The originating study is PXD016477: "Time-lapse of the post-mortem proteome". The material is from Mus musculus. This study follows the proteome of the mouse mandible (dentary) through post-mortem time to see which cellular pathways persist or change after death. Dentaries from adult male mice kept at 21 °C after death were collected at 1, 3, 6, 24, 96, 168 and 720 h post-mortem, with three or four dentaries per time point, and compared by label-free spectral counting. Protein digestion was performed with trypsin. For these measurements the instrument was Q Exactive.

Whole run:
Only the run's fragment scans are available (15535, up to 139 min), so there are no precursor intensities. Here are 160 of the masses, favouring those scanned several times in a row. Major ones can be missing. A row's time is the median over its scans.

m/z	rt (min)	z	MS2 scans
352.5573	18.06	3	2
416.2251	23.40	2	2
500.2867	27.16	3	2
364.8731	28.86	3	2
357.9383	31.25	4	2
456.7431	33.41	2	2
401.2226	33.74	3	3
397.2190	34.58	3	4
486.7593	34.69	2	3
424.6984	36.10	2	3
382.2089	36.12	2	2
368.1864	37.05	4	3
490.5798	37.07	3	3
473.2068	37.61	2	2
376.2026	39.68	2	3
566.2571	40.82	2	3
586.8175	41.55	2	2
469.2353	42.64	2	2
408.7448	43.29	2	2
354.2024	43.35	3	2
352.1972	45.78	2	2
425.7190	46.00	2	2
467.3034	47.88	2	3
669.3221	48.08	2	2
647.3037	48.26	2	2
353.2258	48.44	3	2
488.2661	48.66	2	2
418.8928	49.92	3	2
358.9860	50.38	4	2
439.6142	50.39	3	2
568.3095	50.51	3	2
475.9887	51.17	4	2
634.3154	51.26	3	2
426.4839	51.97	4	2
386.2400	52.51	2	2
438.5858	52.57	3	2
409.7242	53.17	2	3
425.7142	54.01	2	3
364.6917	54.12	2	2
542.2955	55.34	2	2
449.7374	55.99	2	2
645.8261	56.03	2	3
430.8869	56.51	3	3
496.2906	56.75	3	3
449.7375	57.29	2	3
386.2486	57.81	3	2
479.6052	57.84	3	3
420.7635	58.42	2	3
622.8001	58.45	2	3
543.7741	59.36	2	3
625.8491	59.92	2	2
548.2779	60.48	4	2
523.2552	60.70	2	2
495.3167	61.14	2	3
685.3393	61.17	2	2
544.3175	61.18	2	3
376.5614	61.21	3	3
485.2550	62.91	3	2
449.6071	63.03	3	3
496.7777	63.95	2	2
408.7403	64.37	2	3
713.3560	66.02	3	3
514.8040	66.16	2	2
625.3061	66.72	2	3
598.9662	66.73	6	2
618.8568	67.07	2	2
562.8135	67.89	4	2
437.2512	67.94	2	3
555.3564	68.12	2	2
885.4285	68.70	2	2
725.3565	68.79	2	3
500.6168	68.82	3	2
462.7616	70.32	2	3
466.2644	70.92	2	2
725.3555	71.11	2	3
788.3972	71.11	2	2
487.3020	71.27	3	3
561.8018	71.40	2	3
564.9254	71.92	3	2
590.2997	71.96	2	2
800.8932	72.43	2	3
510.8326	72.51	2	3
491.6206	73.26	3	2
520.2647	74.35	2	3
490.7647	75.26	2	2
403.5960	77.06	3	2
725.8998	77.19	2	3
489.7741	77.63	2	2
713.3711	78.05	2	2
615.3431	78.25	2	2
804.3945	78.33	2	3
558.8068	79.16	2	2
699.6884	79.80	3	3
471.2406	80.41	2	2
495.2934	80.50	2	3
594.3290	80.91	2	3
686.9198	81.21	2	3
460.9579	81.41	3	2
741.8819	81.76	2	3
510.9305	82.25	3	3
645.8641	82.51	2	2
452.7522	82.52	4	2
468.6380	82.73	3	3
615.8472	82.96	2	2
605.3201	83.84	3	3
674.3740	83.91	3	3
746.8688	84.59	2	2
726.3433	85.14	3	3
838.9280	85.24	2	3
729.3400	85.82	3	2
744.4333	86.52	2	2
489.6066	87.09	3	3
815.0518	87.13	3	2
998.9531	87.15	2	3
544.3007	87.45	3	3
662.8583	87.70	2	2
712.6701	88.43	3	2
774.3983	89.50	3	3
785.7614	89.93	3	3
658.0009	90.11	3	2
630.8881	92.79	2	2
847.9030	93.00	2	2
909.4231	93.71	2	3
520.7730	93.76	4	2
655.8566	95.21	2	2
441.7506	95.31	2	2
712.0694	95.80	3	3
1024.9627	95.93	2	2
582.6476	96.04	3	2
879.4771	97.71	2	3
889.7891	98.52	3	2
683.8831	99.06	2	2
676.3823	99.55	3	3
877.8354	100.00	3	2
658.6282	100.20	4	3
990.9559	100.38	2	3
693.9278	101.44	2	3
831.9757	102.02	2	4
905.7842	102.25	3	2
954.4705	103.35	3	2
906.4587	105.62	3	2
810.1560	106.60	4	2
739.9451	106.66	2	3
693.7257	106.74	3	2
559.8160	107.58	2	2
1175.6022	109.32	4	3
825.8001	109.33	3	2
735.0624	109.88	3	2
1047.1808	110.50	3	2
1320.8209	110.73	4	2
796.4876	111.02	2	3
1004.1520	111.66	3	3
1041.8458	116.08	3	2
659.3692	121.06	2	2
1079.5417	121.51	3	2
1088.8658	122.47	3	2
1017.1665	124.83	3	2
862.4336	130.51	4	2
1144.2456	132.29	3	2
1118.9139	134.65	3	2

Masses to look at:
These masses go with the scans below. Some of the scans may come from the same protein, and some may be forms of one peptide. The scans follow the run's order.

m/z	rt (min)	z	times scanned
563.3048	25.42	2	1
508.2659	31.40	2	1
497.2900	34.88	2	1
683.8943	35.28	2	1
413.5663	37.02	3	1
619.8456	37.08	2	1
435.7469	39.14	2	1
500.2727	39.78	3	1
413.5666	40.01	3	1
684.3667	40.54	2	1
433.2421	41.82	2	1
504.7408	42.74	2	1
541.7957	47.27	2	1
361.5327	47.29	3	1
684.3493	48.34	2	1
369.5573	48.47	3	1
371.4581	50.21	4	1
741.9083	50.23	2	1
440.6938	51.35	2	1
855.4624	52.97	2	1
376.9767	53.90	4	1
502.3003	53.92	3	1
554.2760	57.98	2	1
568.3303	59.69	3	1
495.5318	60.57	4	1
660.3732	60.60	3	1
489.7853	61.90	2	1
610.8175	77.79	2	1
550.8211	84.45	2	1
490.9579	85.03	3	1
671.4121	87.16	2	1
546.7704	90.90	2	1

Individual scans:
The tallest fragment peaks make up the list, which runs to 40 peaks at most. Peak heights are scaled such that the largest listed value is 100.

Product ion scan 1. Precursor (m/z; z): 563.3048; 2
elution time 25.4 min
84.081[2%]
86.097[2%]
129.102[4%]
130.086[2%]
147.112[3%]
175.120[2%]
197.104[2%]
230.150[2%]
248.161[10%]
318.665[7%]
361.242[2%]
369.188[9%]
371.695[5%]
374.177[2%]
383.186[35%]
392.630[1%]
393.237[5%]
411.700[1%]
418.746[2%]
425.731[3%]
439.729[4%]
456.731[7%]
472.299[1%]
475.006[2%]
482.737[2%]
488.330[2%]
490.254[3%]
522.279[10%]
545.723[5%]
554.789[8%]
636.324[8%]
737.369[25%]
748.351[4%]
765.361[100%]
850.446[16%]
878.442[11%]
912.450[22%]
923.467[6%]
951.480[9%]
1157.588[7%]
Peptide candidates:
1. RVHENEITK - very strong, 99%
Peak identities: {"147.112": "y1", "248.161": "y2", "361.242": "y3", "393.237": "b3", "522.279": "b4", "636.324": "b5", "318.665": "b5^2", "765.361": "b6", "383.186": "b6^2", "878.442": "b7", "439.729": "b7^2", "490.254": "b8^2", "129.102": "y1-H2O", "130.086": "y1-NH3", "230.150": "y2-H2O", "951.480": "y8-H2O", "374.177": "b6-H2O^2", "737.369": "a6", "554.789": "precursor-NH3^2", "84.081": "immonium K-NH3", "86.097": "immonium L/I"}

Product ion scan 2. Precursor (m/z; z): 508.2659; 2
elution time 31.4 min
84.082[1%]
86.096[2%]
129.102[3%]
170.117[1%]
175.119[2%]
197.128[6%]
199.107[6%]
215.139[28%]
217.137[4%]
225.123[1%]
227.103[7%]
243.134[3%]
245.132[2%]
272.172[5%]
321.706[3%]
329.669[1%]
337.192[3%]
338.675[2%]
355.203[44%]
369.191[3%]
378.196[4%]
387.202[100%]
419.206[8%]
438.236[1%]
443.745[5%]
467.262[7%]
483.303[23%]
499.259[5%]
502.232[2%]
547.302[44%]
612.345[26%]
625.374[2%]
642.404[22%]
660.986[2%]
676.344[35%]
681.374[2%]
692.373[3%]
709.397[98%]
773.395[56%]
Peptide candidates:
1. ELPEKM(+15.99)PR - very strong, 99%
Peak identities: {"175.119": "y1", "272.172": "y2", "419.206": "y3", "547.302": "y4", "676.344": "y5", "338.675": "y5^2", "773.395": "y6", "387.202": "y6^2", "443.745": "y7^2", "243.134": "b2", "483.303": "y4-CH4SO", "612.345": "y5-CH4SO", "329.669": "y5-H2O^2", "709.397": "y6-CH4SO", "355.203": "y6-CH4SO^2", "378.196": "y6-H2O^2", "225.123": "b2-H2O", "215.139": "a2", "499.259": "precursor-H2O^2", "199.107": "int. PE-CO", "227.103": "int. PE", "502.232": "int. PEKM(+15.99)", "84.082": "immonium K-NH3", "86.096": "immonium L/I"}

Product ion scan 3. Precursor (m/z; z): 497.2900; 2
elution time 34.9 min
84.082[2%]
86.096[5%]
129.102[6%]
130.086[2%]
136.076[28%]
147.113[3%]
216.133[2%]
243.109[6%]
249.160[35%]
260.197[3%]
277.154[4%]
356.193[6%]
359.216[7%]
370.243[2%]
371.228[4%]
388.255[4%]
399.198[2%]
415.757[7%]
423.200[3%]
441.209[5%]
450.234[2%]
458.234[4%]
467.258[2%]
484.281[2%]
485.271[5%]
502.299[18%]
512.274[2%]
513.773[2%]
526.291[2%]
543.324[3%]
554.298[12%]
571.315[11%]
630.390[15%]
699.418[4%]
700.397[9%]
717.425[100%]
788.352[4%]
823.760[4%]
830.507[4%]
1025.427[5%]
Peptide candidates:
1. YLSKNQLK - very strong, 99%
Peak identities: {"147.113": "y1", "260.197": "y2", "388.255": "y3", "502.299": "y4", "630.390": "y5", "717.425": "y6", "359.216": "y6^2", "830.507": "y7", "415.757": "y7^2", "277.154": "b2", "129.102": "y1-H2O", "130.086": "y1-NH3", "370.243": "y3-H2O", "371.228": "y3-NH3", "485.271": "y4-NH3", "699.418": "y6-H2O", "700.397": "y6-NH3", "249.160": "a2", "216.133": "int. SK", "243.109": "int. NQ", "356.193": "int. NQL", "458.234": "int. SKNQ", "84.082": "immonium K-NH3", "86.096": "immonium L/I", "136.076": "immonium Y"}

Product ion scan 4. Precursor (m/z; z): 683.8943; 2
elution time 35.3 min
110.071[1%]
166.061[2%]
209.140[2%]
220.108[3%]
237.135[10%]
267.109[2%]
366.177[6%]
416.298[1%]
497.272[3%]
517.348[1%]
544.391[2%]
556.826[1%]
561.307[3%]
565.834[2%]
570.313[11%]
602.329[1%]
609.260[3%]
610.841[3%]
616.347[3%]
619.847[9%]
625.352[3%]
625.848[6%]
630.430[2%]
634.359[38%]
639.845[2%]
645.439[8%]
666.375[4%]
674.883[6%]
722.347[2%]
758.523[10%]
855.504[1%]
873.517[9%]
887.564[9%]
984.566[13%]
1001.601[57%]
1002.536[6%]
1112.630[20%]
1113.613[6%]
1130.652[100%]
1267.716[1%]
Peptide candidates:
1. VHENEITKLRK - very strong, 99%
Peak identities: {"416.298": "y3", "544.391": "y4", "645.439": "y5", "758.523": "y6", "887.564": "y7", "1001.601": "y8", "1130.652": "y9", "565.834": "y9^2", "1267.716": "y10", "634.359": "y10^2", "237.135": "b2", "366.177": "b3", "609.260": "b5", "722.347": "b6", "610.841": "b10^2", "1112.630": "y9-H2O", "1113.613": "y9-NH3", "556.826": "y9-H2O^2", "625.352": "y10-H2O^2", "625.848": "y10-NH3^2", "602.329": "b10-NH3^2", "209.140": "a2", "674.883": "precursor-H2O^2", "267.109": "int. HE", "110.071": "immonium H"}

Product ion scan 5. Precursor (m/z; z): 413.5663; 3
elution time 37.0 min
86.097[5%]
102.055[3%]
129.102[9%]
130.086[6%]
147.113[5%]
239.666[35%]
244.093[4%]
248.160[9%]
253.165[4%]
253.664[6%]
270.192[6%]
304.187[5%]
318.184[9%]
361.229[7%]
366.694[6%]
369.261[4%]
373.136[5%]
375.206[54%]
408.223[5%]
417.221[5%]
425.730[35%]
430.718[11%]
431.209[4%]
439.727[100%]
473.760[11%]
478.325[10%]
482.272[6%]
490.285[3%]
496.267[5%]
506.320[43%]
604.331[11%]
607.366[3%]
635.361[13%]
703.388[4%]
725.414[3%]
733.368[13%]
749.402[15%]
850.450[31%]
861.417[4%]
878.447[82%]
Relative to scan 1, the neutral mass is about 113.08 Da heavier. Shared peaks include scan 1's y1 and y2. Moved by the same mass, divided by the ion's charge: that scan's b3 to 506.320 (b4 here), b4 to 635.361 (b5 here), b5 to 749.402 (b6 here), b5^2 to 375.206 (b6^2 here), b6 to 878.447 (b7 here).
Peptide candidates:
1. LRVHENEITK - very strong, 99%
Peak identities: {"147.113": "y1", "248.160": "y2", "490.285": "y4", "604.331": "y5", "733.368": "y6", "270.192": "b2", "369.261": "b3", "506.320": "b4", "253.664": "b4^2", "635.361": "b5", "318.184": "b5^2", "749.402": "b6", "375.206": "b6^2", "878.447": "b7", "439.727": "b7^2", "496.267": "b8^2", "129.102": "y1-H2O", "130.086": "y1-NH3", "253.165": "b2-NH3", "366.694": "b6-NH3^2", "861.417": "b7-NH3", "430.718": "b7-H2O^2", "478.325": "a4", "607.366": "a5", "850.450": "a7", "244.093": "int. EN", "373.136": "int. ENE", "86.097": "immonium L/I", "102.055": "immonium E"}

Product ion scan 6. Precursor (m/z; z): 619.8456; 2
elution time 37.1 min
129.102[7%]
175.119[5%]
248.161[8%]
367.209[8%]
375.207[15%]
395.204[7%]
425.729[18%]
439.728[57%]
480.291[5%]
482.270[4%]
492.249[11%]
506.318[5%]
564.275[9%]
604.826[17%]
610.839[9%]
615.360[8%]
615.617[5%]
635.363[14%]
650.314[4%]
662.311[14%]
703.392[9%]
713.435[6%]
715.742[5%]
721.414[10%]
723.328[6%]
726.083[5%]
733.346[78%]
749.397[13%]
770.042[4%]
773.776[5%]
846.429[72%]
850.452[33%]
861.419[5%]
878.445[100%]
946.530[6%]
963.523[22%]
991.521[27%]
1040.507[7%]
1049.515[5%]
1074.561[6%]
Same neutral mass as scan 5, at another charge and at about the same time. Recurring here: that scan's b4, b5, b6, b6^2, b7, b7^2 and y2.
Peptide candidates:
1. LRVHENEITK - strong, 95%
Peak identities: {"248.161": "y2", "506.318": "b4", "635.363": "b5", "749.397": "b6", "375.207": "b6^2", "878.445": "b7", "439.728": "b7^2", "991.521": "b8", "129.102": "y1-H2O", "861.419": "b7-NH3", "1074.561": "b9-H2O", "721.414": "a6", "850.452": "a7", "610.839": "precursor-H2O^2"}

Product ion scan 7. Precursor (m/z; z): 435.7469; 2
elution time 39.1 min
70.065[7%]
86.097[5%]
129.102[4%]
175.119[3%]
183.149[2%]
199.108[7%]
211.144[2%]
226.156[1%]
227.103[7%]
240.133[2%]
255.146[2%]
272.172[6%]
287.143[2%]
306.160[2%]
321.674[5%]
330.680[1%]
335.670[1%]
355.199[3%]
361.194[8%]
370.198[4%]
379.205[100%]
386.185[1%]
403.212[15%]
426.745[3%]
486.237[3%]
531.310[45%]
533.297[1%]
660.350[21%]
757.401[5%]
Compared with scan 2, this peptide measures about 145.04 Da lighter. Shared peaks include that scan's y1 and y2. Moved by the same mass: scan 2's y5 to 531.310 (y4 here).
Peptide candidates:
1. LPEKMPR - very strong, 99%
Peak identities: {"175.119": "y1", "272.172": "y2", "403.212": "y3", "531.310": "y4", "660.350": "y5", "330.680": "y5^2", "757.401": "y6", "379.205": "y6^2", "211.144": "b2", "255.146": "y2-NH3", "386.185": "y3-NH3", "321.674": "y5-H2O^2", "370.198": "y6-H2O^2", "183.149": "a2", "426.745": "precursor-H2O^2", "199.108": "int. PE-CO", "227.103": "int. PE", "355.199": "int. PEK", "486.237": "int. PEKM", "70.065": "immonium P", "86.097": "immonium L/I"}

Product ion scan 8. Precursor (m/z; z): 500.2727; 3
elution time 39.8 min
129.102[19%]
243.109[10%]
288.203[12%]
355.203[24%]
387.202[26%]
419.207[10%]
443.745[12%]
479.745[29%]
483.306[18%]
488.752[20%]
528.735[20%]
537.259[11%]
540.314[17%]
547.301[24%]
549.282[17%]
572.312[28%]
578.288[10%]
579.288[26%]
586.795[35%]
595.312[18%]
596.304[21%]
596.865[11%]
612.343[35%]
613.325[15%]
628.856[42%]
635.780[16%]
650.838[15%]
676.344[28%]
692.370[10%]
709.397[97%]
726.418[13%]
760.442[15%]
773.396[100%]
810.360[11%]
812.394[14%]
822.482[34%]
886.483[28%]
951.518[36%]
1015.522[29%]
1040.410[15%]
Compared with scan 2, the neutral mass is about 483.28 Da heavier. The peaks in common include scan 2's y3, y4, y5, y6, y6^2 and y7^2. Shifted by that mass: that scan's b2 to 726.418 (b6 here).
Peptide candidates:
1. NQLKELPEKM(+15.99)PR - very strong, 99%
Peak identities: {"419.207": "y3", "547.301": "y4", "676.344": "y5", "773.396": "y6", "387.202": "y6^2", "886.483": "y7", "443.745": "y7^2", "1015.522": "y8", "572.312": "y9^2", "628.856": "y10^2", "243.109": "b2", "613.325": "b5", "726.418": "b6", "483.306": "y4-CH4SO", "612.343": "y5-CH4SO", "709.397": "y6-CH4SO", "355.203": "y6-CH4SO^2", "822.482": "y7-CH4SO", "951.518": "y8-CH4SO", "540.314": "y9-CH4SO^2", "596.304": "b5-NH3"}

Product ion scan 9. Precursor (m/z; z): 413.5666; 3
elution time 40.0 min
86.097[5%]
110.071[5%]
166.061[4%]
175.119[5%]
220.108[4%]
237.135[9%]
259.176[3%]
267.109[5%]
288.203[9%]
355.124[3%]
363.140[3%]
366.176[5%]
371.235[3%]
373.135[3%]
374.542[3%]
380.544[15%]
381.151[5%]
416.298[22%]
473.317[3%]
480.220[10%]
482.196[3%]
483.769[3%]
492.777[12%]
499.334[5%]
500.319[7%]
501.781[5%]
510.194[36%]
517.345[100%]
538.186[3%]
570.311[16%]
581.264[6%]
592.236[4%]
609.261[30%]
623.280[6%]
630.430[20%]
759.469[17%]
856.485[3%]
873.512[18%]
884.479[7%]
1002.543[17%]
Relative to scan 4, the neutral mass is about 128.10 Da lighter. Shared peaks include scan 4's b2, b3 and b5. Shifted by that mass: that scan's y3 to 288.203 (y2 here), y4 to 416.298 (y3 here), y5 to 517.345 (y4 here), y6 to 630.430 (y5 here), y7 to 759.469 (y6 here).
Peptide candidates:
1. VHENEITKLR - very strong, 99%
Peak identities: {"175.119": "y1", "288.203": "y2", "416.298": "y3", "517.345": "y4", "259.176": "y4^2", "630.430": "y5", "759.469": "y6", "873.512": "y7", "501.781": "y8^2", "570.311": "y9^2", "380.544": "y9^3", "237.135": "b2", "366.176": "b3", "480.220": "b4", "609.261": "b5", "499.334": "y4-H2O", "500.319": "y4-NH3", "371.235": "y6-H2O^2", "856.485": "y7-NH3", "492.777": "y8-H2O^2", "592.236": "b5-NH3", "581.264": "a5", "267.109": "int. HE", "355.124": "int. ENE-H2O", "363.140": "int. HEN-H2O", "373.135": "int. ENE", "381.151": "int. HEN", "510.194": "int. HENE", "86.097": "immonium L/I", "110.071": "immonium H"}

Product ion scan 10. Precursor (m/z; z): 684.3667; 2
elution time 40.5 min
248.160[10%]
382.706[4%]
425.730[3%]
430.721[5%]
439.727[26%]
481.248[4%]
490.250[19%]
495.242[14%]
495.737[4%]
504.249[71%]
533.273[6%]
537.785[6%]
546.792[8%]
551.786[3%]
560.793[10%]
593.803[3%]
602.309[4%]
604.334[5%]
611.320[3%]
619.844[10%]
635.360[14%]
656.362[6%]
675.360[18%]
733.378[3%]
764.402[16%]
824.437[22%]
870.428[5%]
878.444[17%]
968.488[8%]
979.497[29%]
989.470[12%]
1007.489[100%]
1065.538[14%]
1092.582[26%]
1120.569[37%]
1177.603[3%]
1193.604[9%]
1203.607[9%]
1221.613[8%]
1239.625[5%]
Relative to scan 5, this peptide measures about 129.04 Da heavier. Shared peaks include that scan's y2, y5 and y6. Moved by the same mass, divided by the ion's charge: scan 5's b4 to 635.360 (b5 here), b5 to 764.402 (b6 here), b5^2 to 382.706 (b6^2 here), b6 to 878.444 (b7 here), b6^2 to 439.727 (b7^2 here).
Peptide candidates:
1. ELRVHENEITK - very strong, 99%
Peak identities: {"248.160": "y2", "604.334": "y5", "733.378": "y6", "870.428": "y7", "619.844": "y10^2", "635.360": "b5", "764.402": "b6", "382.706": "b6^2", "878.444": "b7", "439.727": "b7^2", "1007.489": "b8", "504.249": "b8^2", "1120.569": "b9", "560.793": "b9^2", "1221.613": "b10", "611.320": "b10^2", "430.721": "b7-H2O^2", "989.470": "b8-H2O", "495.242": "b8-H2O^2", "495.737": "b8-NH3^2", "551.786": "b9-H2O^2", "1203.607": "b10-H2O", "602.309": "b10-H2O^2", "979.497": "a8", "1092.582": "a9", "675.360": "precursor-H2O^2"}

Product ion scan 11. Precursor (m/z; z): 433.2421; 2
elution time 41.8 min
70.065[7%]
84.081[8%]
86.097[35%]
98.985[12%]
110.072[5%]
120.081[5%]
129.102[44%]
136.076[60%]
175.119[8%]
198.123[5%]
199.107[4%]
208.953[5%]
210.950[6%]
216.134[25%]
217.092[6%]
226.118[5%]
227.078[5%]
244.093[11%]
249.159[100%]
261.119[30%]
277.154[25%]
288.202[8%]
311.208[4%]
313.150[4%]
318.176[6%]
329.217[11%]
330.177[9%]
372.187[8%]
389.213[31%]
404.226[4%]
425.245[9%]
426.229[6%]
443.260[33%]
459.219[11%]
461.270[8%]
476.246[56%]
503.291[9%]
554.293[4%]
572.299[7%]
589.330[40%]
Peptide candidates:
1. LYLSKNQ - strong, 95%
Peak identities: {"261.119": "y2", "389.213": "y3", "476.246": "y4", "589.330": "y5", "277.154": "b2", "244.093": "y2-NH3", "372.187": "y3-NH3", "459.219": "y4-NH3", "572.299": "y5-NH3", "249.159": "a2", "198.123": "int. SK-H2O", "216.134": "int. SK", "311.208": "int. LSK-H2O", "329.217": "int. LSK", "330.177": "int. SKN", "443.260": "int. LSKN", "84.081": "immonium K-NH3", "86.097": "immonium L/I", "136.076": "immonium Y"}

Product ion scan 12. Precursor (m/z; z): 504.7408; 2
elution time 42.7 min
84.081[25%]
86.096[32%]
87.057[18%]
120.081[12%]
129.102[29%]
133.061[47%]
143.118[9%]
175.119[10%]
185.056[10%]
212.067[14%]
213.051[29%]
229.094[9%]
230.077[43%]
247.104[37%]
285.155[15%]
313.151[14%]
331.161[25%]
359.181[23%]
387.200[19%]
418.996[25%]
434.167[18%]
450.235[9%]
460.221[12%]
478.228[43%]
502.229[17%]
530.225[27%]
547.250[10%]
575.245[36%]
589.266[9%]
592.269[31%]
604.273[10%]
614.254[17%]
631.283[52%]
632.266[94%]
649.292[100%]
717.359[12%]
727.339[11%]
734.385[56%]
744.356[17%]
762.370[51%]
Peptide candidates:
1. KSDFNGLNN - very strong, 99%
Peak identities: {"133.061": "y1", "247.104": "y2", "331.161": "b3", "478.228": "b4", "592.269": "b5", "649.292": "b6", "762.370": "b7", "229.094": "y2-H2O", "230.077": "y2-NH3", "313.151": "b3-H2O", "460.221": "b4-H2O", "575.245": "b5-NH3", "631.283": "b6-H2O", "632.266": "b6-NH3", "744.356": "b7-H2O", "450.235": "a4", "734.385": "a7", "285.155": "int. NGL", "434.167": "int. DFNG", "84.081": "immonium K-NH3", "86.096": "immonium L/I", "120.081": "immonium F"}

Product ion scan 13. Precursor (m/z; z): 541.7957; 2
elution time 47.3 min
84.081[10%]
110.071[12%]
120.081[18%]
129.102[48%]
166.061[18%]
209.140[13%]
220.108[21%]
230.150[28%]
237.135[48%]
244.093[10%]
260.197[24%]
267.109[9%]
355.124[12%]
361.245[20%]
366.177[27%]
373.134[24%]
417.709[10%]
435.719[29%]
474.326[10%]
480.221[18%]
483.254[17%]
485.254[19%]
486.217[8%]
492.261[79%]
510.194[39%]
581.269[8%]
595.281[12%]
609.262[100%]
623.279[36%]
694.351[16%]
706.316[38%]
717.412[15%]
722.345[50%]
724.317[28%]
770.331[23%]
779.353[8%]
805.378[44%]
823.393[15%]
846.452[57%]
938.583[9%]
Compared with scan 9, this peptide measures about 156.10 Da lighter. Shared peaks include that scan's b2, b3, b4 and b5. Moved by the same mass, divided by the ion's charge: that scan's y3 to 260.197 (y2 here), y4 to 361.245 (y3 here), y5 to 474.326 (y4 here), y7 to 717.412 (y6 here), y9^2 to 492.261 (y8^2 here).
Peptide candidates:
1. VHENEITKL - very strong, 99%
Peak identities: {"260.197": "y2", "361.245": "y3", "474.326": "y4", "717.412": "y6", "846.452": "y7", "492.261": "y8^2", "237.135": "b2", "366.177": "b3", "480.221": "b4", "609.262": "b5", "722.345": "b6", "823.393": "b7", "483.254": "y8-H2O^2", "805.378": "b7-H2O", "209.140": "a2", "581.269": "a5", "694.351": "a6", "230.150": "int. TK", "244.093": "int. EN", "267.109": "int. HE", "355.124": "int. ENE-H2O", "373.134": "int. ENE", "486.217": "int. ENEI", "510.194": "int. HENE", "84.081": "immonium K-NH3", "110.071": "immonium H"}

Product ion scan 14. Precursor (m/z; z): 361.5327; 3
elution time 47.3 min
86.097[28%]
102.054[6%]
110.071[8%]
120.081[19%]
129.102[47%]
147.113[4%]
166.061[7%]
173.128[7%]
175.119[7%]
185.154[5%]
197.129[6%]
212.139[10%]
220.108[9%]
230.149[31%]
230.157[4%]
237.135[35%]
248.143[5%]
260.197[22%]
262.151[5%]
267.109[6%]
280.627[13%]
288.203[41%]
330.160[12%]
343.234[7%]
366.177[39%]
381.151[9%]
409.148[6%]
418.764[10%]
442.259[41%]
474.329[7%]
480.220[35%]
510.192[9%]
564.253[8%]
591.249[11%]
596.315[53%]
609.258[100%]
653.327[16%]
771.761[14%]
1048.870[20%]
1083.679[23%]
Same neutral mass as scan 13, in a different charge state and at about the same time. Recurring here: that scan's b2, b3, b4, b5, y2 and y4.
Peptide candidates:
1. VHENEITKL - very strong, 99%
Peak identities: {"260.197": "y2", "474.329": "y4", "237.135": "b2", "366.177": "b3", "480.220": "b4", "609.258": "b5", "343.234": "y3-H2O", "591.249": "b5-H2O", "381.151": "int. HEN", "510.192": "int. HENE", "86.097": "immonium L/I", "102.054": "immonium E", "110.071": "immonium H"}

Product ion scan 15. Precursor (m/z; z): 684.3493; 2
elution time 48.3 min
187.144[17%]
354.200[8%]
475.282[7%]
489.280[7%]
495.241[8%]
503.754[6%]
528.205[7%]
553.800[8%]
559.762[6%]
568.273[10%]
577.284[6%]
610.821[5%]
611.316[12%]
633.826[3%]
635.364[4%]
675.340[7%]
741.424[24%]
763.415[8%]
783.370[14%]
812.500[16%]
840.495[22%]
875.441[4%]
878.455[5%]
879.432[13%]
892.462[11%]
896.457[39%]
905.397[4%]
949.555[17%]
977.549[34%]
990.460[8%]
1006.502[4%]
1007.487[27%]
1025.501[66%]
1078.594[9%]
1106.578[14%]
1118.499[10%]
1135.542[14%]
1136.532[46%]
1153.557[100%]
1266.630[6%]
Peptide candidates:
1. TLQELRVHENE - very strong, 99%
Peak identities: {"528.205": "y4", "783.370": "y6", "896.457": "y7", "1025.501": "y8", "1153.557": "y9", "577.284": "y9^2", "1266.630": "y10", "633.826": "y10^2", "741.424": "b6", "840.495": "b7", "977.549": "b8", "489.280": "b8^2", "553.800": "b9^2", "610.821": "b10^2", "878.455": "y7-H2O", "879.432": "y7-NH3", "1007.487": "y8-H2O", "1135.542": "y9-H2O", "1136.532": "y9-NH3", "568.273": "y9-H2O^2", "187.144": "a2", "812.500": "a7", "949.555": "a8", "675.340": "precursor-H2O^2"}

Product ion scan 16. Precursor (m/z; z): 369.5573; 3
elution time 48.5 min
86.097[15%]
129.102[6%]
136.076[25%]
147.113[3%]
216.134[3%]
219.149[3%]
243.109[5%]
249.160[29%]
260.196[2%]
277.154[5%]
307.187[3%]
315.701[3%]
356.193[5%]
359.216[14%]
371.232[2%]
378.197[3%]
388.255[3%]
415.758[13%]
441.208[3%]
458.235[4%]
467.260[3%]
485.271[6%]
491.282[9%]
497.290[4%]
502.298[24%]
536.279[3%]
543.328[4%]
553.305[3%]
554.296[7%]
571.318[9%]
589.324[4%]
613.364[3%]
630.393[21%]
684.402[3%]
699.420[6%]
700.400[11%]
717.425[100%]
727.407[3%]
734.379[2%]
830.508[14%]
Against scan 3, this peptide measures about 113.08 Da heavier. The peaks in common include scan 3's y2, y3, y4, y5, y6, y6^2, y7 and y7^2.
Peptide candidates:
1. LYLSKNQLK - very strong, 99%
Peak identities: {"147.113": "y1", "260.196": "y2", "388.255": "y3", "502.298": "y4", "630.393": "y5", "315.701": "y5^2", "717.425": "y6", "359.216": "y6^2", "830.508": "y7", "415.758": "y7^2", "497.290": "y8^2", "277.154": "b2", "129.102": "y1-H2O", "371.232": "y3-NH3", "485.271": "y4-NH3", "613.364": "y5-NH3", "307.187": "y5-NH3^2", "699.420": "y6-H2O", "700.400": "y6-NH3", "249.160": "a2", "216.134": "int. SK", "243.109": "int. NQ", "356.193": "int. NQL", "458.235": "int. SKNQ", "86.097": "immonium L/I", "136.076": "immonium Y"}

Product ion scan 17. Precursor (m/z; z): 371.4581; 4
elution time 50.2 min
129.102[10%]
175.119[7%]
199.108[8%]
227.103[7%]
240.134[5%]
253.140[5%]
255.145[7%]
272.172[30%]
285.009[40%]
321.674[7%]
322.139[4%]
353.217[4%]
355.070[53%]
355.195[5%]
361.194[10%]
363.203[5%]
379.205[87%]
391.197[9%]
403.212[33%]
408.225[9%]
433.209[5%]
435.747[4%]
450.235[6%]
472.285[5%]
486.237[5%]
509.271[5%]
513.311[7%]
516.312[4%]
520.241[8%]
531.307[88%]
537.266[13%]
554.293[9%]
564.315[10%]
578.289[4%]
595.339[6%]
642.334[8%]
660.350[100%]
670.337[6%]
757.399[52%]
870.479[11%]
Against scan 8, this peptide measures about 15.99 Da lighter. Shifted by that mass, divided by the ion's charge: that scan's y3 to 403.212, y4 to 531.307, y5 to 660.350, y6 to 757.399, y6^2 to 379.205.
Peptide candidates:
1. NQLKELPEKMPR - very strong, 99%
Peak identities: {"175.119": "y1", "272.172": "y2", "403.212": "y3", "531.307": "y4", "660.350": "y5", "757.399": "y6", "379.205": "y6^2", "253.140": "y6^3", "870.479": "y7", "435.747": "y7^2", "564.315": "y9^2", "255.145": "y2-NH3", "642.334": "y5-H2O", "321.674": "y5-H2O^2", "355.195": "b6-NH3^2", "199.108": "int. PE-CO", "227.103": "int. PE", "486.237": "int. PEKM"}

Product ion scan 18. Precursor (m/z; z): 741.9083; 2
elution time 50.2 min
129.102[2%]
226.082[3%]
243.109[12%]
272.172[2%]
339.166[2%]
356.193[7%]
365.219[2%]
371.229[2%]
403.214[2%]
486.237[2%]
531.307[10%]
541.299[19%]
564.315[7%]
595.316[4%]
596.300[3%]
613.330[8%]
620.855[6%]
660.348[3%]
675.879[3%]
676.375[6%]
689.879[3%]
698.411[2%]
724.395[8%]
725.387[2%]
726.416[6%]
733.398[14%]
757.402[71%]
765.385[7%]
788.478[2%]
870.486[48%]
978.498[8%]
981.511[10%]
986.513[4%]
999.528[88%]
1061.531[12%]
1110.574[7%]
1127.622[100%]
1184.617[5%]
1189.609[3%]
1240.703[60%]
The same neutral mass as scan 17, in a different charge state and at about the same time. Recurring here: that scan's y2, y3, y4, y5, y6, y7 and y9^2.
Peptide candidates:
1. NQLKELPEKMPR - very strong, 99%
Peak identities: {"272.172": "y2", "403.214": "y3", "531.307": "y4", "660.348": "y5", "757.402": "y6", "870.486": "y7", "999.528": "y8", "1127.622": "y9", "564.315": "y9^2", "1240.703": "y10", "620.855": "y10^2", "243.109": "b2", "356.193": "b3", "613.330": "b5", "726.416": "b6", "981.511": "y8-H2O", "675.879": "y11-H2O^2", "676.375": "y11-NH3^2", "226.082": "b2-NH3", "339.166": "b3-NH3", "595.316": "b5-H2O", "596.300": "b5-NH3", "733.398": "precursor-NH3^2", "371.229": "int. LKE", "486.237": "int. PEKM"}

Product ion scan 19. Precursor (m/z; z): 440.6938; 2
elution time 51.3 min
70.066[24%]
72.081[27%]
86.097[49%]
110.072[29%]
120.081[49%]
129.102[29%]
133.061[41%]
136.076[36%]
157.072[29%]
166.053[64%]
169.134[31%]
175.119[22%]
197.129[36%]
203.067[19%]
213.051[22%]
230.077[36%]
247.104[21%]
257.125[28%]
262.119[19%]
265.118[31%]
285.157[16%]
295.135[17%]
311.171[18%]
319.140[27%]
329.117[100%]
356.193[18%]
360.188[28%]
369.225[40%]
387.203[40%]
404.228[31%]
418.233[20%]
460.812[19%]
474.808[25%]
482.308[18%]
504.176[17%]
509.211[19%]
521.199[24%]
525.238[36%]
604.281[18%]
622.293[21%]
Compared with scan 12, this peptide measures about 128.09 Da lighter. Shared peaks include scan 12's y1 and y2. Shifted by that mass: that scan's b3 to 203.067 (b2 here), b6 to 521.199 (b5 here).
Peptide candidates:
1. SDFNGLNN - strong, 95%
Peak identities: {"133.061": "y1", "247.104": "y2", "360.188": "y3", "203.067": "b2", "521.199": "b5", "230.077": "y2-NH3", "504.176": "b5-NH3", "285.157": "int. NGL", "319.140": "int. FNG", "86.097": "immonium L/I", "120.081": "immonium F"}

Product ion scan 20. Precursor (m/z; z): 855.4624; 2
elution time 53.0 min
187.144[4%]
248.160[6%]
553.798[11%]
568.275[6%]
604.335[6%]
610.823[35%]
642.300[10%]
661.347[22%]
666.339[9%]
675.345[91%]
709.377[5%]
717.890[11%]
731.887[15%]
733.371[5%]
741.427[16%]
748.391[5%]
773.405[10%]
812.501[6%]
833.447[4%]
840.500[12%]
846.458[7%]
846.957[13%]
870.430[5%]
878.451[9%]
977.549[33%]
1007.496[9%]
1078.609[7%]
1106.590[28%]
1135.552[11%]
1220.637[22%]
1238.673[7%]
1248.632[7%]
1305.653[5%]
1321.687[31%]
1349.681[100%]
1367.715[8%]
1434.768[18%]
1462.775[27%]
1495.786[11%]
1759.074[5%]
Relative to scan 10, the neutral mass is about 342.19 Da heavier. Shared peaks include that scan's y2, y5, y6 and y7. Moved by the same mass, divided by the ion's charge: that scan's b5 to 977.549 (b8 here), b6 to 1106.590 (b9 here), b6^2 to 553.798 (b9^2 here), b7 to 1220.637 (b10 here), b7^2 to 610.823 (b10^2 here).
Peptide candidates:
1. TLQELRVHENEITK - very strong, 99%
Peak identities: {"248.160": "y2", "604.335": "y5", "733.371": "y6", "870.430": "y7", "1238.673": "y10", "1367.715": "y11", "1495.786": "y12", "748.391": "y12^2", "741.427": "b6", "840.500": "b7", "977.549": "b8", "1106.590": "b9", "553.798": "b9^2", "1220.637": "b10", "610.823": "b10^2", "1349.681": "b11", "675.345": "b11^2", "1462.775": "b12", "731.887": "b12^2", "666.339": "b11-H2O^2", "773.405": "b13-H2O^2", "187.144": "a2", "812.501": "a7", "1321.687": "a11", "1434.768": "a12", "846.458": "precursor-H2O^2", "846.957": "precursor-NH3^2"}

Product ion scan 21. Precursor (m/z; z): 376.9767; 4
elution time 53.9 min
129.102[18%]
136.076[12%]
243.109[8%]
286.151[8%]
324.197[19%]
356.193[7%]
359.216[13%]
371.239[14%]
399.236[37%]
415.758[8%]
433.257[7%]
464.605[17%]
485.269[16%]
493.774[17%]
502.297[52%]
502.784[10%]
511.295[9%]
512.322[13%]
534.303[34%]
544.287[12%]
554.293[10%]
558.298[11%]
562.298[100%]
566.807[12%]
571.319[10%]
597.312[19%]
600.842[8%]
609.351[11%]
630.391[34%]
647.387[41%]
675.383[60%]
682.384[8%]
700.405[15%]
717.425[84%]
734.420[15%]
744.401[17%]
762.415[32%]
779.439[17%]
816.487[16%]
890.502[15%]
Compared with scan 16, this peptide measures about 398.23 Da heavier. Recurring here: scan 16's y4, y5, y6, y6^2 and y7^2. Shifted by that mass: that scan's b2 to 675.383 (b5 here).
Peptide candidates:
1. LERLYLSKNQLK - very strong, 99%
Peak identities: {"502.297": "y4", "630.391": "y5", "717.425": "y6", "359.216": "y6^2", "415.758": "y7^2", "464.605": "y11^3", "399.236": "b3", "512.322": "b4", "675.383": "b5", "129.102": "y1-H2O", "485.269": "y4-NH3", "700.405": "y6-NH3", "371.239": "a3", "647.387": "a5", "243.109": "int. NQ", "286.151": "int. ER", "356.193": "int. NQL", "433.257": "int. RLY", "562.298": "int. ERLY", "136.076": "immonium Y"}

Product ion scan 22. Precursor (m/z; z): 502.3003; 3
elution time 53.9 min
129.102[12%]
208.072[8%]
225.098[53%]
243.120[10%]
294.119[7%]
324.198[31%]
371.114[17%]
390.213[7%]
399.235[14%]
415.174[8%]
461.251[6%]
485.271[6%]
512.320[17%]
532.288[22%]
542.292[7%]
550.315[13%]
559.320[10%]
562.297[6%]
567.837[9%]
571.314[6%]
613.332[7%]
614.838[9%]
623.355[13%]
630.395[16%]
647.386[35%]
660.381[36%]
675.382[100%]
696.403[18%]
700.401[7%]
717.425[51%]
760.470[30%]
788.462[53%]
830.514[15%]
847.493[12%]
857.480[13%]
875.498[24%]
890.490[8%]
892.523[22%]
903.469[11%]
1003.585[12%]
The same neutral mass as scan 21, in a different charge state and at about the same time. The peaks in common include that scan's b3, b4, b5, y5 and y6.
Peptide candidates:
1. LERLYLSKNQLK - very strong, 99%
Peak identities: {"630.395": "y5", "717.425": "y6", "830.514": "y7", "696.403": "y11^2", "399.235": "b3", "512.320": "b4", "675.382": "b5", "788.462": "b6", "875.498": "b7", "1003.585": "b8", "559.320": "b9^2", "623.355": "b10^2", "129.102": "y1-H2O", "485.271": "y4-NH3", "700.401": "y6-NH3", "857.480": "b7-H2O", "550.315": "b9-H2O^2", "614.838": "b10-NH3^2", "647.386": "a5", "760.470": "a6", "562.297": "int. ERLY"}

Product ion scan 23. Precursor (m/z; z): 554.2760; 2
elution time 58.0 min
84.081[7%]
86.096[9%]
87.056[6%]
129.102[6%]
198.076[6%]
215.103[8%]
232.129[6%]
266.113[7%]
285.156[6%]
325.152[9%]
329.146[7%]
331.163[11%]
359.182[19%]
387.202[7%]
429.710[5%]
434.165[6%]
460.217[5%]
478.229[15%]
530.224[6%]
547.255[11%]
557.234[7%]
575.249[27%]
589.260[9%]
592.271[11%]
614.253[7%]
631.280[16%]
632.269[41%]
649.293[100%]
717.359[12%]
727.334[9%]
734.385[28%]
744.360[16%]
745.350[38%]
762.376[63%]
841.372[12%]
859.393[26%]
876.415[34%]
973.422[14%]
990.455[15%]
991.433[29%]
Against scan 12, this peptide measures about 99.07 Da heavier. Recurring here: that scan's b3, b4, b5, b6 and b7. Shifted by that mass: that scan's y1 to 232.129 (y2 here).
Peptide candidates:
1. KSDFNGLNNV - very strong, 99%
Peak identities: {"232.129": "y2", "331.163": "b3", "478.229": "b4", "592.271": "b5", "649.293": "b6", "325.152": "b6^2", "762.376": "b7", "876.415": "b8", "990.455": "b9", "215.103": "y2-NH3", "329.146": "y3-NH3", "460.217": "b4-H2O", "575.249": "b5-NH3", "631.280": "b6-H2O", "632.269": "b6-NH3", "744.360": "b7-H2O", "745.350": "b7-NH3", "859.393": "b8-NH3", "429.710": "b8-H2O^2", "734.385": "a7", "285.156": "int. NGL", "434.165": "int. DFNG", "84.081": "immonium K-NH3", "86.096": "immonium L/I", "87.056": "immonium N"}

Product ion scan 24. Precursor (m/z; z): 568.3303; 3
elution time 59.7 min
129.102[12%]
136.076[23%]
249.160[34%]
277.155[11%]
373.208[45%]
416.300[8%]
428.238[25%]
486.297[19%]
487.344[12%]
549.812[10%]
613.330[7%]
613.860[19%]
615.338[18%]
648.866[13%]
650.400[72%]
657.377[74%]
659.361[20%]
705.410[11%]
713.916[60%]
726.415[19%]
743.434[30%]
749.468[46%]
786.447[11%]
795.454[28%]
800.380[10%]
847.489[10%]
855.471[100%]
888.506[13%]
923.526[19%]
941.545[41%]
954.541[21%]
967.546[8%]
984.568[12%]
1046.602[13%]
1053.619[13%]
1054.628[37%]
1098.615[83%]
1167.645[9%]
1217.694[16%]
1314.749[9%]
Compared with scan 16, this peptide measures about 596.32 Da heavier. The peaks in common include scan 16's b2. Moved by the same mass, divided by the ion's charge: scan 16's y1 to 743.434 (y6 here), y3 to 984.568 (y8 here), y4 to 1098.615 (y9 here), y5^2 to 613.860 (y10^2 here), y6^2 to 657.377 (y11^2 here).
Peptide candidates:
1. LYLSKNQLKELPEK - very strong, 99%
Peak identities: {"373.208": "y3", "486.297": "y4", "615.338": "y5", "743.434": "y6", "984.568": "y8", "1098.615": "y9", "549.812": "y9^2", "613.860": "y10^2", "657.377": "y11^2", "713.916": "y12^2", "795.454": "y13^2", "277.155": "b2", "1217.694": "b10", "129.102": "y1-H2O", "967.546": "y8-NH3", "648.866": "y11-NH3^2", "786.447": "y13-H2O^2", "705.410": "b12-H2O^2", "249.160": "a2", "136.076": "immonium Y"}

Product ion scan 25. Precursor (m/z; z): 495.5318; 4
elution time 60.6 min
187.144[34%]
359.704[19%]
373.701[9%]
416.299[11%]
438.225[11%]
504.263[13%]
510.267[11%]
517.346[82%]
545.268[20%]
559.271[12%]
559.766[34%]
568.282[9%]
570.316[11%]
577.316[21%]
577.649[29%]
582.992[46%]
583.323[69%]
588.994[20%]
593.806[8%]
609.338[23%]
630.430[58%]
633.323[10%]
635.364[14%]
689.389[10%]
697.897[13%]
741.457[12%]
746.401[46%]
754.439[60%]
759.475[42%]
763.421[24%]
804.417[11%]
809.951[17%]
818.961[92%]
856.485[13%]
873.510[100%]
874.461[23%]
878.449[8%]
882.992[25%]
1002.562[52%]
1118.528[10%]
Against scan 20, the neutral mass is about 269.19 Da heavier. Moved by the same mass, divided by the ion's charge: that scan's y2 to 517.346 (y4 here), y5 to 873.510 (y7 here), y6 to 1002.562 (y8 here), y12^2 to 882.992 (y14^2 here).
Peptide candidates:
1. TLQELRVHENEITKLR - very strong, 99%
Peak identities: {"416.299": "y3", "517.346": "y4", "630.430": "y5", "759.475": "y6", "873.510": "y7", "1002.562": "y8", "570.316": "y9^2", "697.897": "y11^2", "754.439": "y12^2", "818.961": "y13^2", "882.992": "y14^2", "588.994": "y14^3", "741.457": "y6-H2O", "856.485": "y7-NH3", "689.389": "y11-NH3^2", "809.951": "y13-H2O^2", "187.144": "a2"}

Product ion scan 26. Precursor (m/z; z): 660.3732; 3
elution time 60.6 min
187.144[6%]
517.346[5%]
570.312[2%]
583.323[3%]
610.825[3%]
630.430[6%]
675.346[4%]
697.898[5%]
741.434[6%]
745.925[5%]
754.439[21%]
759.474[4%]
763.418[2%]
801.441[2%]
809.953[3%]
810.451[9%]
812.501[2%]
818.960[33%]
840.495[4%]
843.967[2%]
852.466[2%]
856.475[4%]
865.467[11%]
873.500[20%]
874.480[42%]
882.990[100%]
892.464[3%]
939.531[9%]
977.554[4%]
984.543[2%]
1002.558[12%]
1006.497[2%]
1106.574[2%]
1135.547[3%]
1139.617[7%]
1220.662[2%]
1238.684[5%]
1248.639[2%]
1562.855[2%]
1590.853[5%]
Same neutral mass as scan 25, in a different charge state and at about the same time. Recurring here: that scan's y5, y6, y8, y9^2, y11^2, y12^2, y13^2 and y14^2.
Peptide candidates:
1. TLQELRVHENEITKLR - very strong, 99%
Peak identities: {"517.346": "y4", "630.430": "y5", "759.474": "y6", "1002.558": "y8", "1139.617": "y9", "570.312": "y9^2", "1238.684": "y10", "697.898": "y11^2", "754.439": "y12^2", "818.960": "y13^2", "882.990": "y14^2", "939.531": "y15^2", "840.495": "b7", "977.554": "b8", "610.825": "b10^2", "675.346": "b11^2", "984.543": "y8-H2O", "745.925": "y12-NH3^2", "809.953": "y13-H2O^2", "810.451": "y13-NH3^2", "874.480": "y14-NH3^2", "187.144": "a2", "812.501": "a7"}

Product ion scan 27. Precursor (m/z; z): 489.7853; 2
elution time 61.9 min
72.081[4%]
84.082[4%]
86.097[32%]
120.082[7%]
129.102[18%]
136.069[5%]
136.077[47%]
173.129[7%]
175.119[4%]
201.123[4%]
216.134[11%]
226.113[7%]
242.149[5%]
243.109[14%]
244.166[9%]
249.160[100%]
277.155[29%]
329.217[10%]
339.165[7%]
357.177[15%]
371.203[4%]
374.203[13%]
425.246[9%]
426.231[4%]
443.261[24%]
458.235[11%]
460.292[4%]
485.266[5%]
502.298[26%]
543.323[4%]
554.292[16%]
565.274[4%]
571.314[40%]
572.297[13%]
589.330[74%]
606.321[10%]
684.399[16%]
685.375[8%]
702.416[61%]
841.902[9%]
Relative to scan 11, the neutral mass is about 113.09 Da heavier. The peaks in common include scan 11's b2. Moved by the same mass: that scan's y2 to 374.203 (y3 here), y3 to 502.298 (y4 here), y4 to 589.330 (y5 here), y5 to 702.416 (y6 here).
Peptide candidates:
1. LYLSKNQL - very strong, 98%
Peak identities: {"374.203": "y3", "502.298": "y4", "589.330": "y5", "702.416": "y6", "277.155": "b2", "242.149": "y2-H2O", "357.177": "y3-NH3", "485.266": "y4-NH3", "571.314": "y5-H2O", "684.399": "y6-H2O", "249.160": "a2", "173.129": "int. LS-CO", "201.123": "int. LS", "216.134": "int. SK", "243.109": "int. NQ", "329.217": "int. LSK", "371.203": "int. KNQ", "443.261": "int. LSKN", "458.235": "int. SKNQ", "84.082": "immonium K-NH3", "86.097": "immonium L/I", "136.077": "immonium Y"}

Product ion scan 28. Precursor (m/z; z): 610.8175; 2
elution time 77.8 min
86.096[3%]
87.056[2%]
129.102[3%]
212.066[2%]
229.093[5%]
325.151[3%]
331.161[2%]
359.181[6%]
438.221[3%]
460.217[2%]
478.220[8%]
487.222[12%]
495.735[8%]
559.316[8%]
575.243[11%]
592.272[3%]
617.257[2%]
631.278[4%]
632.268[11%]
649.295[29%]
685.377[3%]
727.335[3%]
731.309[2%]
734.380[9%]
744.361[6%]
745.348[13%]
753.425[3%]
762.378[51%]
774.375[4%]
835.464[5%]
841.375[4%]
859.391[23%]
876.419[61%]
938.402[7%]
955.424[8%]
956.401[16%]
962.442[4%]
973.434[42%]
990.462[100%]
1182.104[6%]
Relative to scan 23, this peptide measures about 113.08 Da heavier. Shared peaks include scan 23's b3, b5, b6, b6^2, b7, b8 and b9.
Peptide candidates:
1. KSDFNGLNNVL - very strong, 99%
Peak identities: {"331.161": "b3", "592.272": "b5", "649.295": "b6", "325.151": "b6^2", "762.378": "b7", "876.419": "b8", "990.462": "b9", "495.735": "b9^2", "460.217": "b4-H2O", "575.243": "b5-NH3", "631.278": "b6-H2O", "632.268": "b6-NH3", "744.361": "b7-H2O", "745.348": "b7-NH3", "859.391": "b8-NH3", "973.434": "b9-NH3", "487.222": "b9-NH3^2", "734.380": "a7", "229.093": "int. NN", "86.096": "immonium L/I", "87.056": "immonium N"}

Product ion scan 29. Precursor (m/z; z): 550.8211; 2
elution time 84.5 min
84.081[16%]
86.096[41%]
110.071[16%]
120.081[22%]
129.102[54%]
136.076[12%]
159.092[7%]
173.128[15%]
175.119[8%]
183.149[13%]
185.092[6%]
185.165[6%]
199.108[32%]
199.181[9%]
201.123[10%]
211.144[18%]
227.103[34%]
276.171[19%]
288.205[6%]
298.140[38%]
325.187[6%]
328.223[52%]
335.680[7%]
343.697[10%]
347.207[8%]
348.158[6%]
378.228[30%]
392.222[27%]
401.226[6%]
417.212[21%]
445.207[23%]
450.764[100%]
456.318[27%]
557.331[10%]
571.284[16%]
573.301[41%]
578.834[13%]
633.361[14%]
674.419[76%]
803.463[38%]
Peptide candidates:
1. ISPEAFKPLV - very strong, 99%
Peak identities: {"328.223": "y3", "456.318": "y4", "674.419": "y6", "803.463": "y7", "450.764": "y8^2", "201.123": "b2", "173.128": "a2", "183.149": "int. PL-CO", "185.092": "int. SP", "199.108": "int. PE-CO", "211.144": "int. PL", "227.103": "int. PE", "276.171": "int. FK", "298.140": "int. PEA", "347.207": "int. AFK", "445.207": "int. PEAF", "573.301": "int. PEAFK", "84.081": "immonium K-NH3", "86.096": "immonium L/I", "120.081": "immonium F"}

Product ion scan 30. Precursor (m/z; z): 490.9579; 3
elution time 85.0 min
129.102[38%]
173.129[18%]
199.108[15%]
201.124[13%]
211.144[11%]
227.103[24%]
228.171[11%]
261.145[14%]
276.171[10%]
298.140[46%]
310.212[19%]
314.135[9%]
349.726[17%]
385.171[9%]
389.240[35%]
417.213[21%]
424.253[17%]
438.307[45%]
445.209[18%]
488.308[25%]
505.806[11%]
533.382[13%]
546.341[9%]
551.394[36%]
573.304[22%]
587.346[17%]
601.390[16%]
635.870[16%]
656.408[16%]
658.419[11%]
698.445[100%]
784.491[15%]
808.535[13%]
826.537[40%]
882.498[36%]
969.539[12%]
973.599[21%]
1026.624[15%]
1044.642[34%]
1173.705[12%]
Compared with scan 29, the neutral mass is about 370.22 Da heavier. Recurring here: scan 29's b2. Shifted by that mass, divided by the ion's charge: that scan's y3 to 698.445 (y6 here), y4 to 826.537 (y7 here), y6 to 1044.642 (y9 here), y7 to 1173.705 (y10 here), y8^2 to 635.870 (y11^2 here).
Peptide candidates:
1. ISPEAFKPLVKLE - very strong, 99%
Peak identities: {"261.145": "y2", "389.240": "y3", "488.308": "y4", "601.390": "y5", "698.445": "y6", "349.726": "y6^2", "826.537": "y7", "973.599": "y8", "1044.642": "y9", "1173.705": "y10", "587.346": "y10^2", "635.870": "y11^2", "424.253": "y11^3", "201.124": "b2", "808.535": "y7-H2O", "1026.624": "y9-H2O", "173.129": "a2", "199.108": "int. PE-CO", "211.144": "int. PL", "227.103": "int. PE", "228.171": "int. VK", "276.171": "int. FK", "298.140": "int. PEA", "310.212": "int. PLV", "314.135": "int. SPE", "385.171": "int. SPEA", "438.307": "int. KPLV", "445.209": "int. PEAF", "551.394": "int. PLVKL", "573.304": "int. PEAFK"}

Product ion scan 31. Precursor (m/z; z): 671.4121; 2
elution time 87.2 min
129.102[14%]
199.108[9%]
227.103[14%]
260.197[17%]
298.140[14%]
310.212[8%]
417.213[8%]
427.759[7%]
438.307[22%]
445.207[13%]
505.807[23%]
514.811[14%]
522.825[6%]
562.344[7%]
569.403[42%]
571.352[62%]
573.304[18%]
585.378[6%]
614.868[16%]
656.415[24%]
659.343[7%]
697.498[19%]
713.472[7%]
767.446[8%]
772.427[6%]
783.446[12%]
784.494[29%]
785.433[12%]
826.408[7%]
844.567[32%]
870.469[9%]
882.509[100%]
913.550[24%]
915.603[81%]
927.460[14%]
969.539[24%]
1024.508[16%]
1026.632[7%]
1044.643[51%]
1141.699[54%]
Against scan 30, the neutral mass is about 129.04 Da lighter. Shifted by that mass: scan 30's y3 to 260.197 (y2 here), y6 to 569.403 (y5 here), y7 to 697.498 (y6 here), y8 to 844.567 (y7 here), y9 to 915.603 (y8 here).
Peptide candidates:
1. ISPEAFKPLVKL - very strong, 98%
Peak identities: {"260.197": "y2", "569.403": "y5", "697.498": "y6", "844.567": "y7", "915.603": "y8", "1044.643": "y9", "522.825": "y9^2", "1141.699": "y10", "571.352": "y10^2", "614.868": "y11^2", "870.469": "b8", "1026.632": "y9-H2O", "562.344": "y10-H2O^2", "199.108": "int. PE-CO", "227.103": "int. PE", "298.140": "int. PEA", "310.212": "int. PLV", "438.307": "int. KPLV", "445.207": "int. PEAF", "573.304": "int. PEAFK"}

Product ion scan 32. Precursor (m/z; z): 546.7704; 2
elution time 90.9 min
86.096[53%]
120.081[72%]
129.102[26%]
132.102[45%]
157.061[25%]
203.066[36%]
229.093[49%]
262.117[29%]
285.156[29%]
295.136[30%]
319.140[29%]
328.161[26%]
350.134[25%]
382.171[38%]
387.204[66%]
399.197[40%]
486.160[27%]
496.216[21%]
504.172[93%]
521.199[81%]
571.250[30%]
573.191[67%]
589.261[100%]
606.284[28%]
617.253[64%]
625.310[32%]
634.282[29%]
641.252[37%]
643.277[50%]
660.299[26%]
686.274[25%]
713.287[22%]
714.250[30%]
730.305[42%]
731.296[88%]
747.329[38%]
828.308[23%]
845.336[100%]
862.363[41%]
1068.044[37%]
Compared with scan 28, the neutral mass is about 128.09 Da lighter. Shifted by that mass: scan 28's b3 to 203.066 (b2 here), b6 to 521.199 (b5 here), b7 to 634.282 (b6 here), b9 to 862.363 (b8 here).
Peptide candidates:
1. SDFNGLNNVL - very strong, 99%
Peak identities: {"132.102": "y1", "203.066": "b2", "350.134": "b3", "521.199": "b5", "634.282": "b6", "862.363": "b8", "504.172": "b5-NH3", "617.253": "b6-NH3", "731.296": "b7-NH3", "845.336": "b8-NH3", "606.284": "a6", "229.093": "int. NN", "262.117": "int. FN", "285.156": "int. NGL", "319.140": "int. FNG", "328.161": "int. NNV", "399.197": "int. NGLN", "86.096": "immonium L/I", "120.081": "immonium F"}

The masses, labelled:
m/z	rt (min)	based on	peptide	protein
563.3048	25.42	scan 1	RVHENEITK	Dcn
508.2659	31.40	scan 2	ELPEKM(+15.99)PR	Dcn
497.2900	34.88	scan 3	YLSKNQLK	Dcn
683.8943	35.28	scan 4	VHENEITKLRK	Dcn
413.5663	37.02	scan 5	LRVHENEITK	Dcn
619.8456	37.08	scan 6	LRVHENEITK	Dcn
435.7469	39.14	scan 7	LPEKMPR	Dcn
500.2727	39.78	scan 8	NQLKELPEKM(+15.99)PR	Dcn
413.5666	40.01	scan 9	VHENEITKLR	Dcn
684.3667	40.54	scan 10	ELRVHENEITK	Dcn
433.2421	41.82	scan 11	LYLSKNQ	Dcn
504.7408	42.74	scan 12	KSDFNGLNN	Dcn
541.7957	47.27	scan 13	VHENEITKL	Dcn
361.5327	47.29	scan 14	VHENEITKL	Dcn
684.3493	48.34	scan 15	TLQELRVHENE	Dcn
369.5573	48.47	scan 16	LYLSKNQLK	Dcn
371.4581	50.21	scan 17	NQLKELPEKMPR	Dcn
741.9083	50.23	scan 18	NQLKELPEKMPR	Dcn
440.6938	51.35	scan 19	SDFNGLNN	Dcn
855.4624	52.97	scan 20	TLQELRVHENEITK	Dcn
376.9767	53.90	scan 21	LERLYLSKNQLK	Dcn
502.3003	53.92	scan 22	LERLYLSKNQLK	Dcn
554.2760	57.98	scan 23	KSDFNGLNNV	Dcn
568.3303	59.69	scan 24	LYLSKNQLKELPEK	Dcn
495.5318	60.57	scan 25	TLQELRVHENEITKLR	Dcn
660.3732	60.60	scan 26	TLQELRVHENEITKLR	Dcn
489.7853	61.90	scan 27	LYLSKNQL	Dcn
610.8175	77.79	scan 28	KSDFNGLNNVL	Dcn
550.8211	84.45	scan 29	ISPEAFKPLV	Dcn
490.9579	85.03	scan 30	ISPEAFKPLVKLE	Dcn
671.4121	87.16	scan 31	ISPEAFKPLVKL	Dcn
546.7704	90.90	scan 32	SDFNGLNNVL	Dcn

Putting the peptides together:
- Scans 1, 2, 3, 4, 5, 6, 7, 8, 9, 10, 11, 12, 13, 14, 15, 16, 17, 18, 19, 20, 21, 22, 23, 24, 25, 26, 27, 28, 29, 30, 31 and 32: 26 peptides of Decorin (Dcn, P28654). These scans cover residues 115-172 of its 354 residues.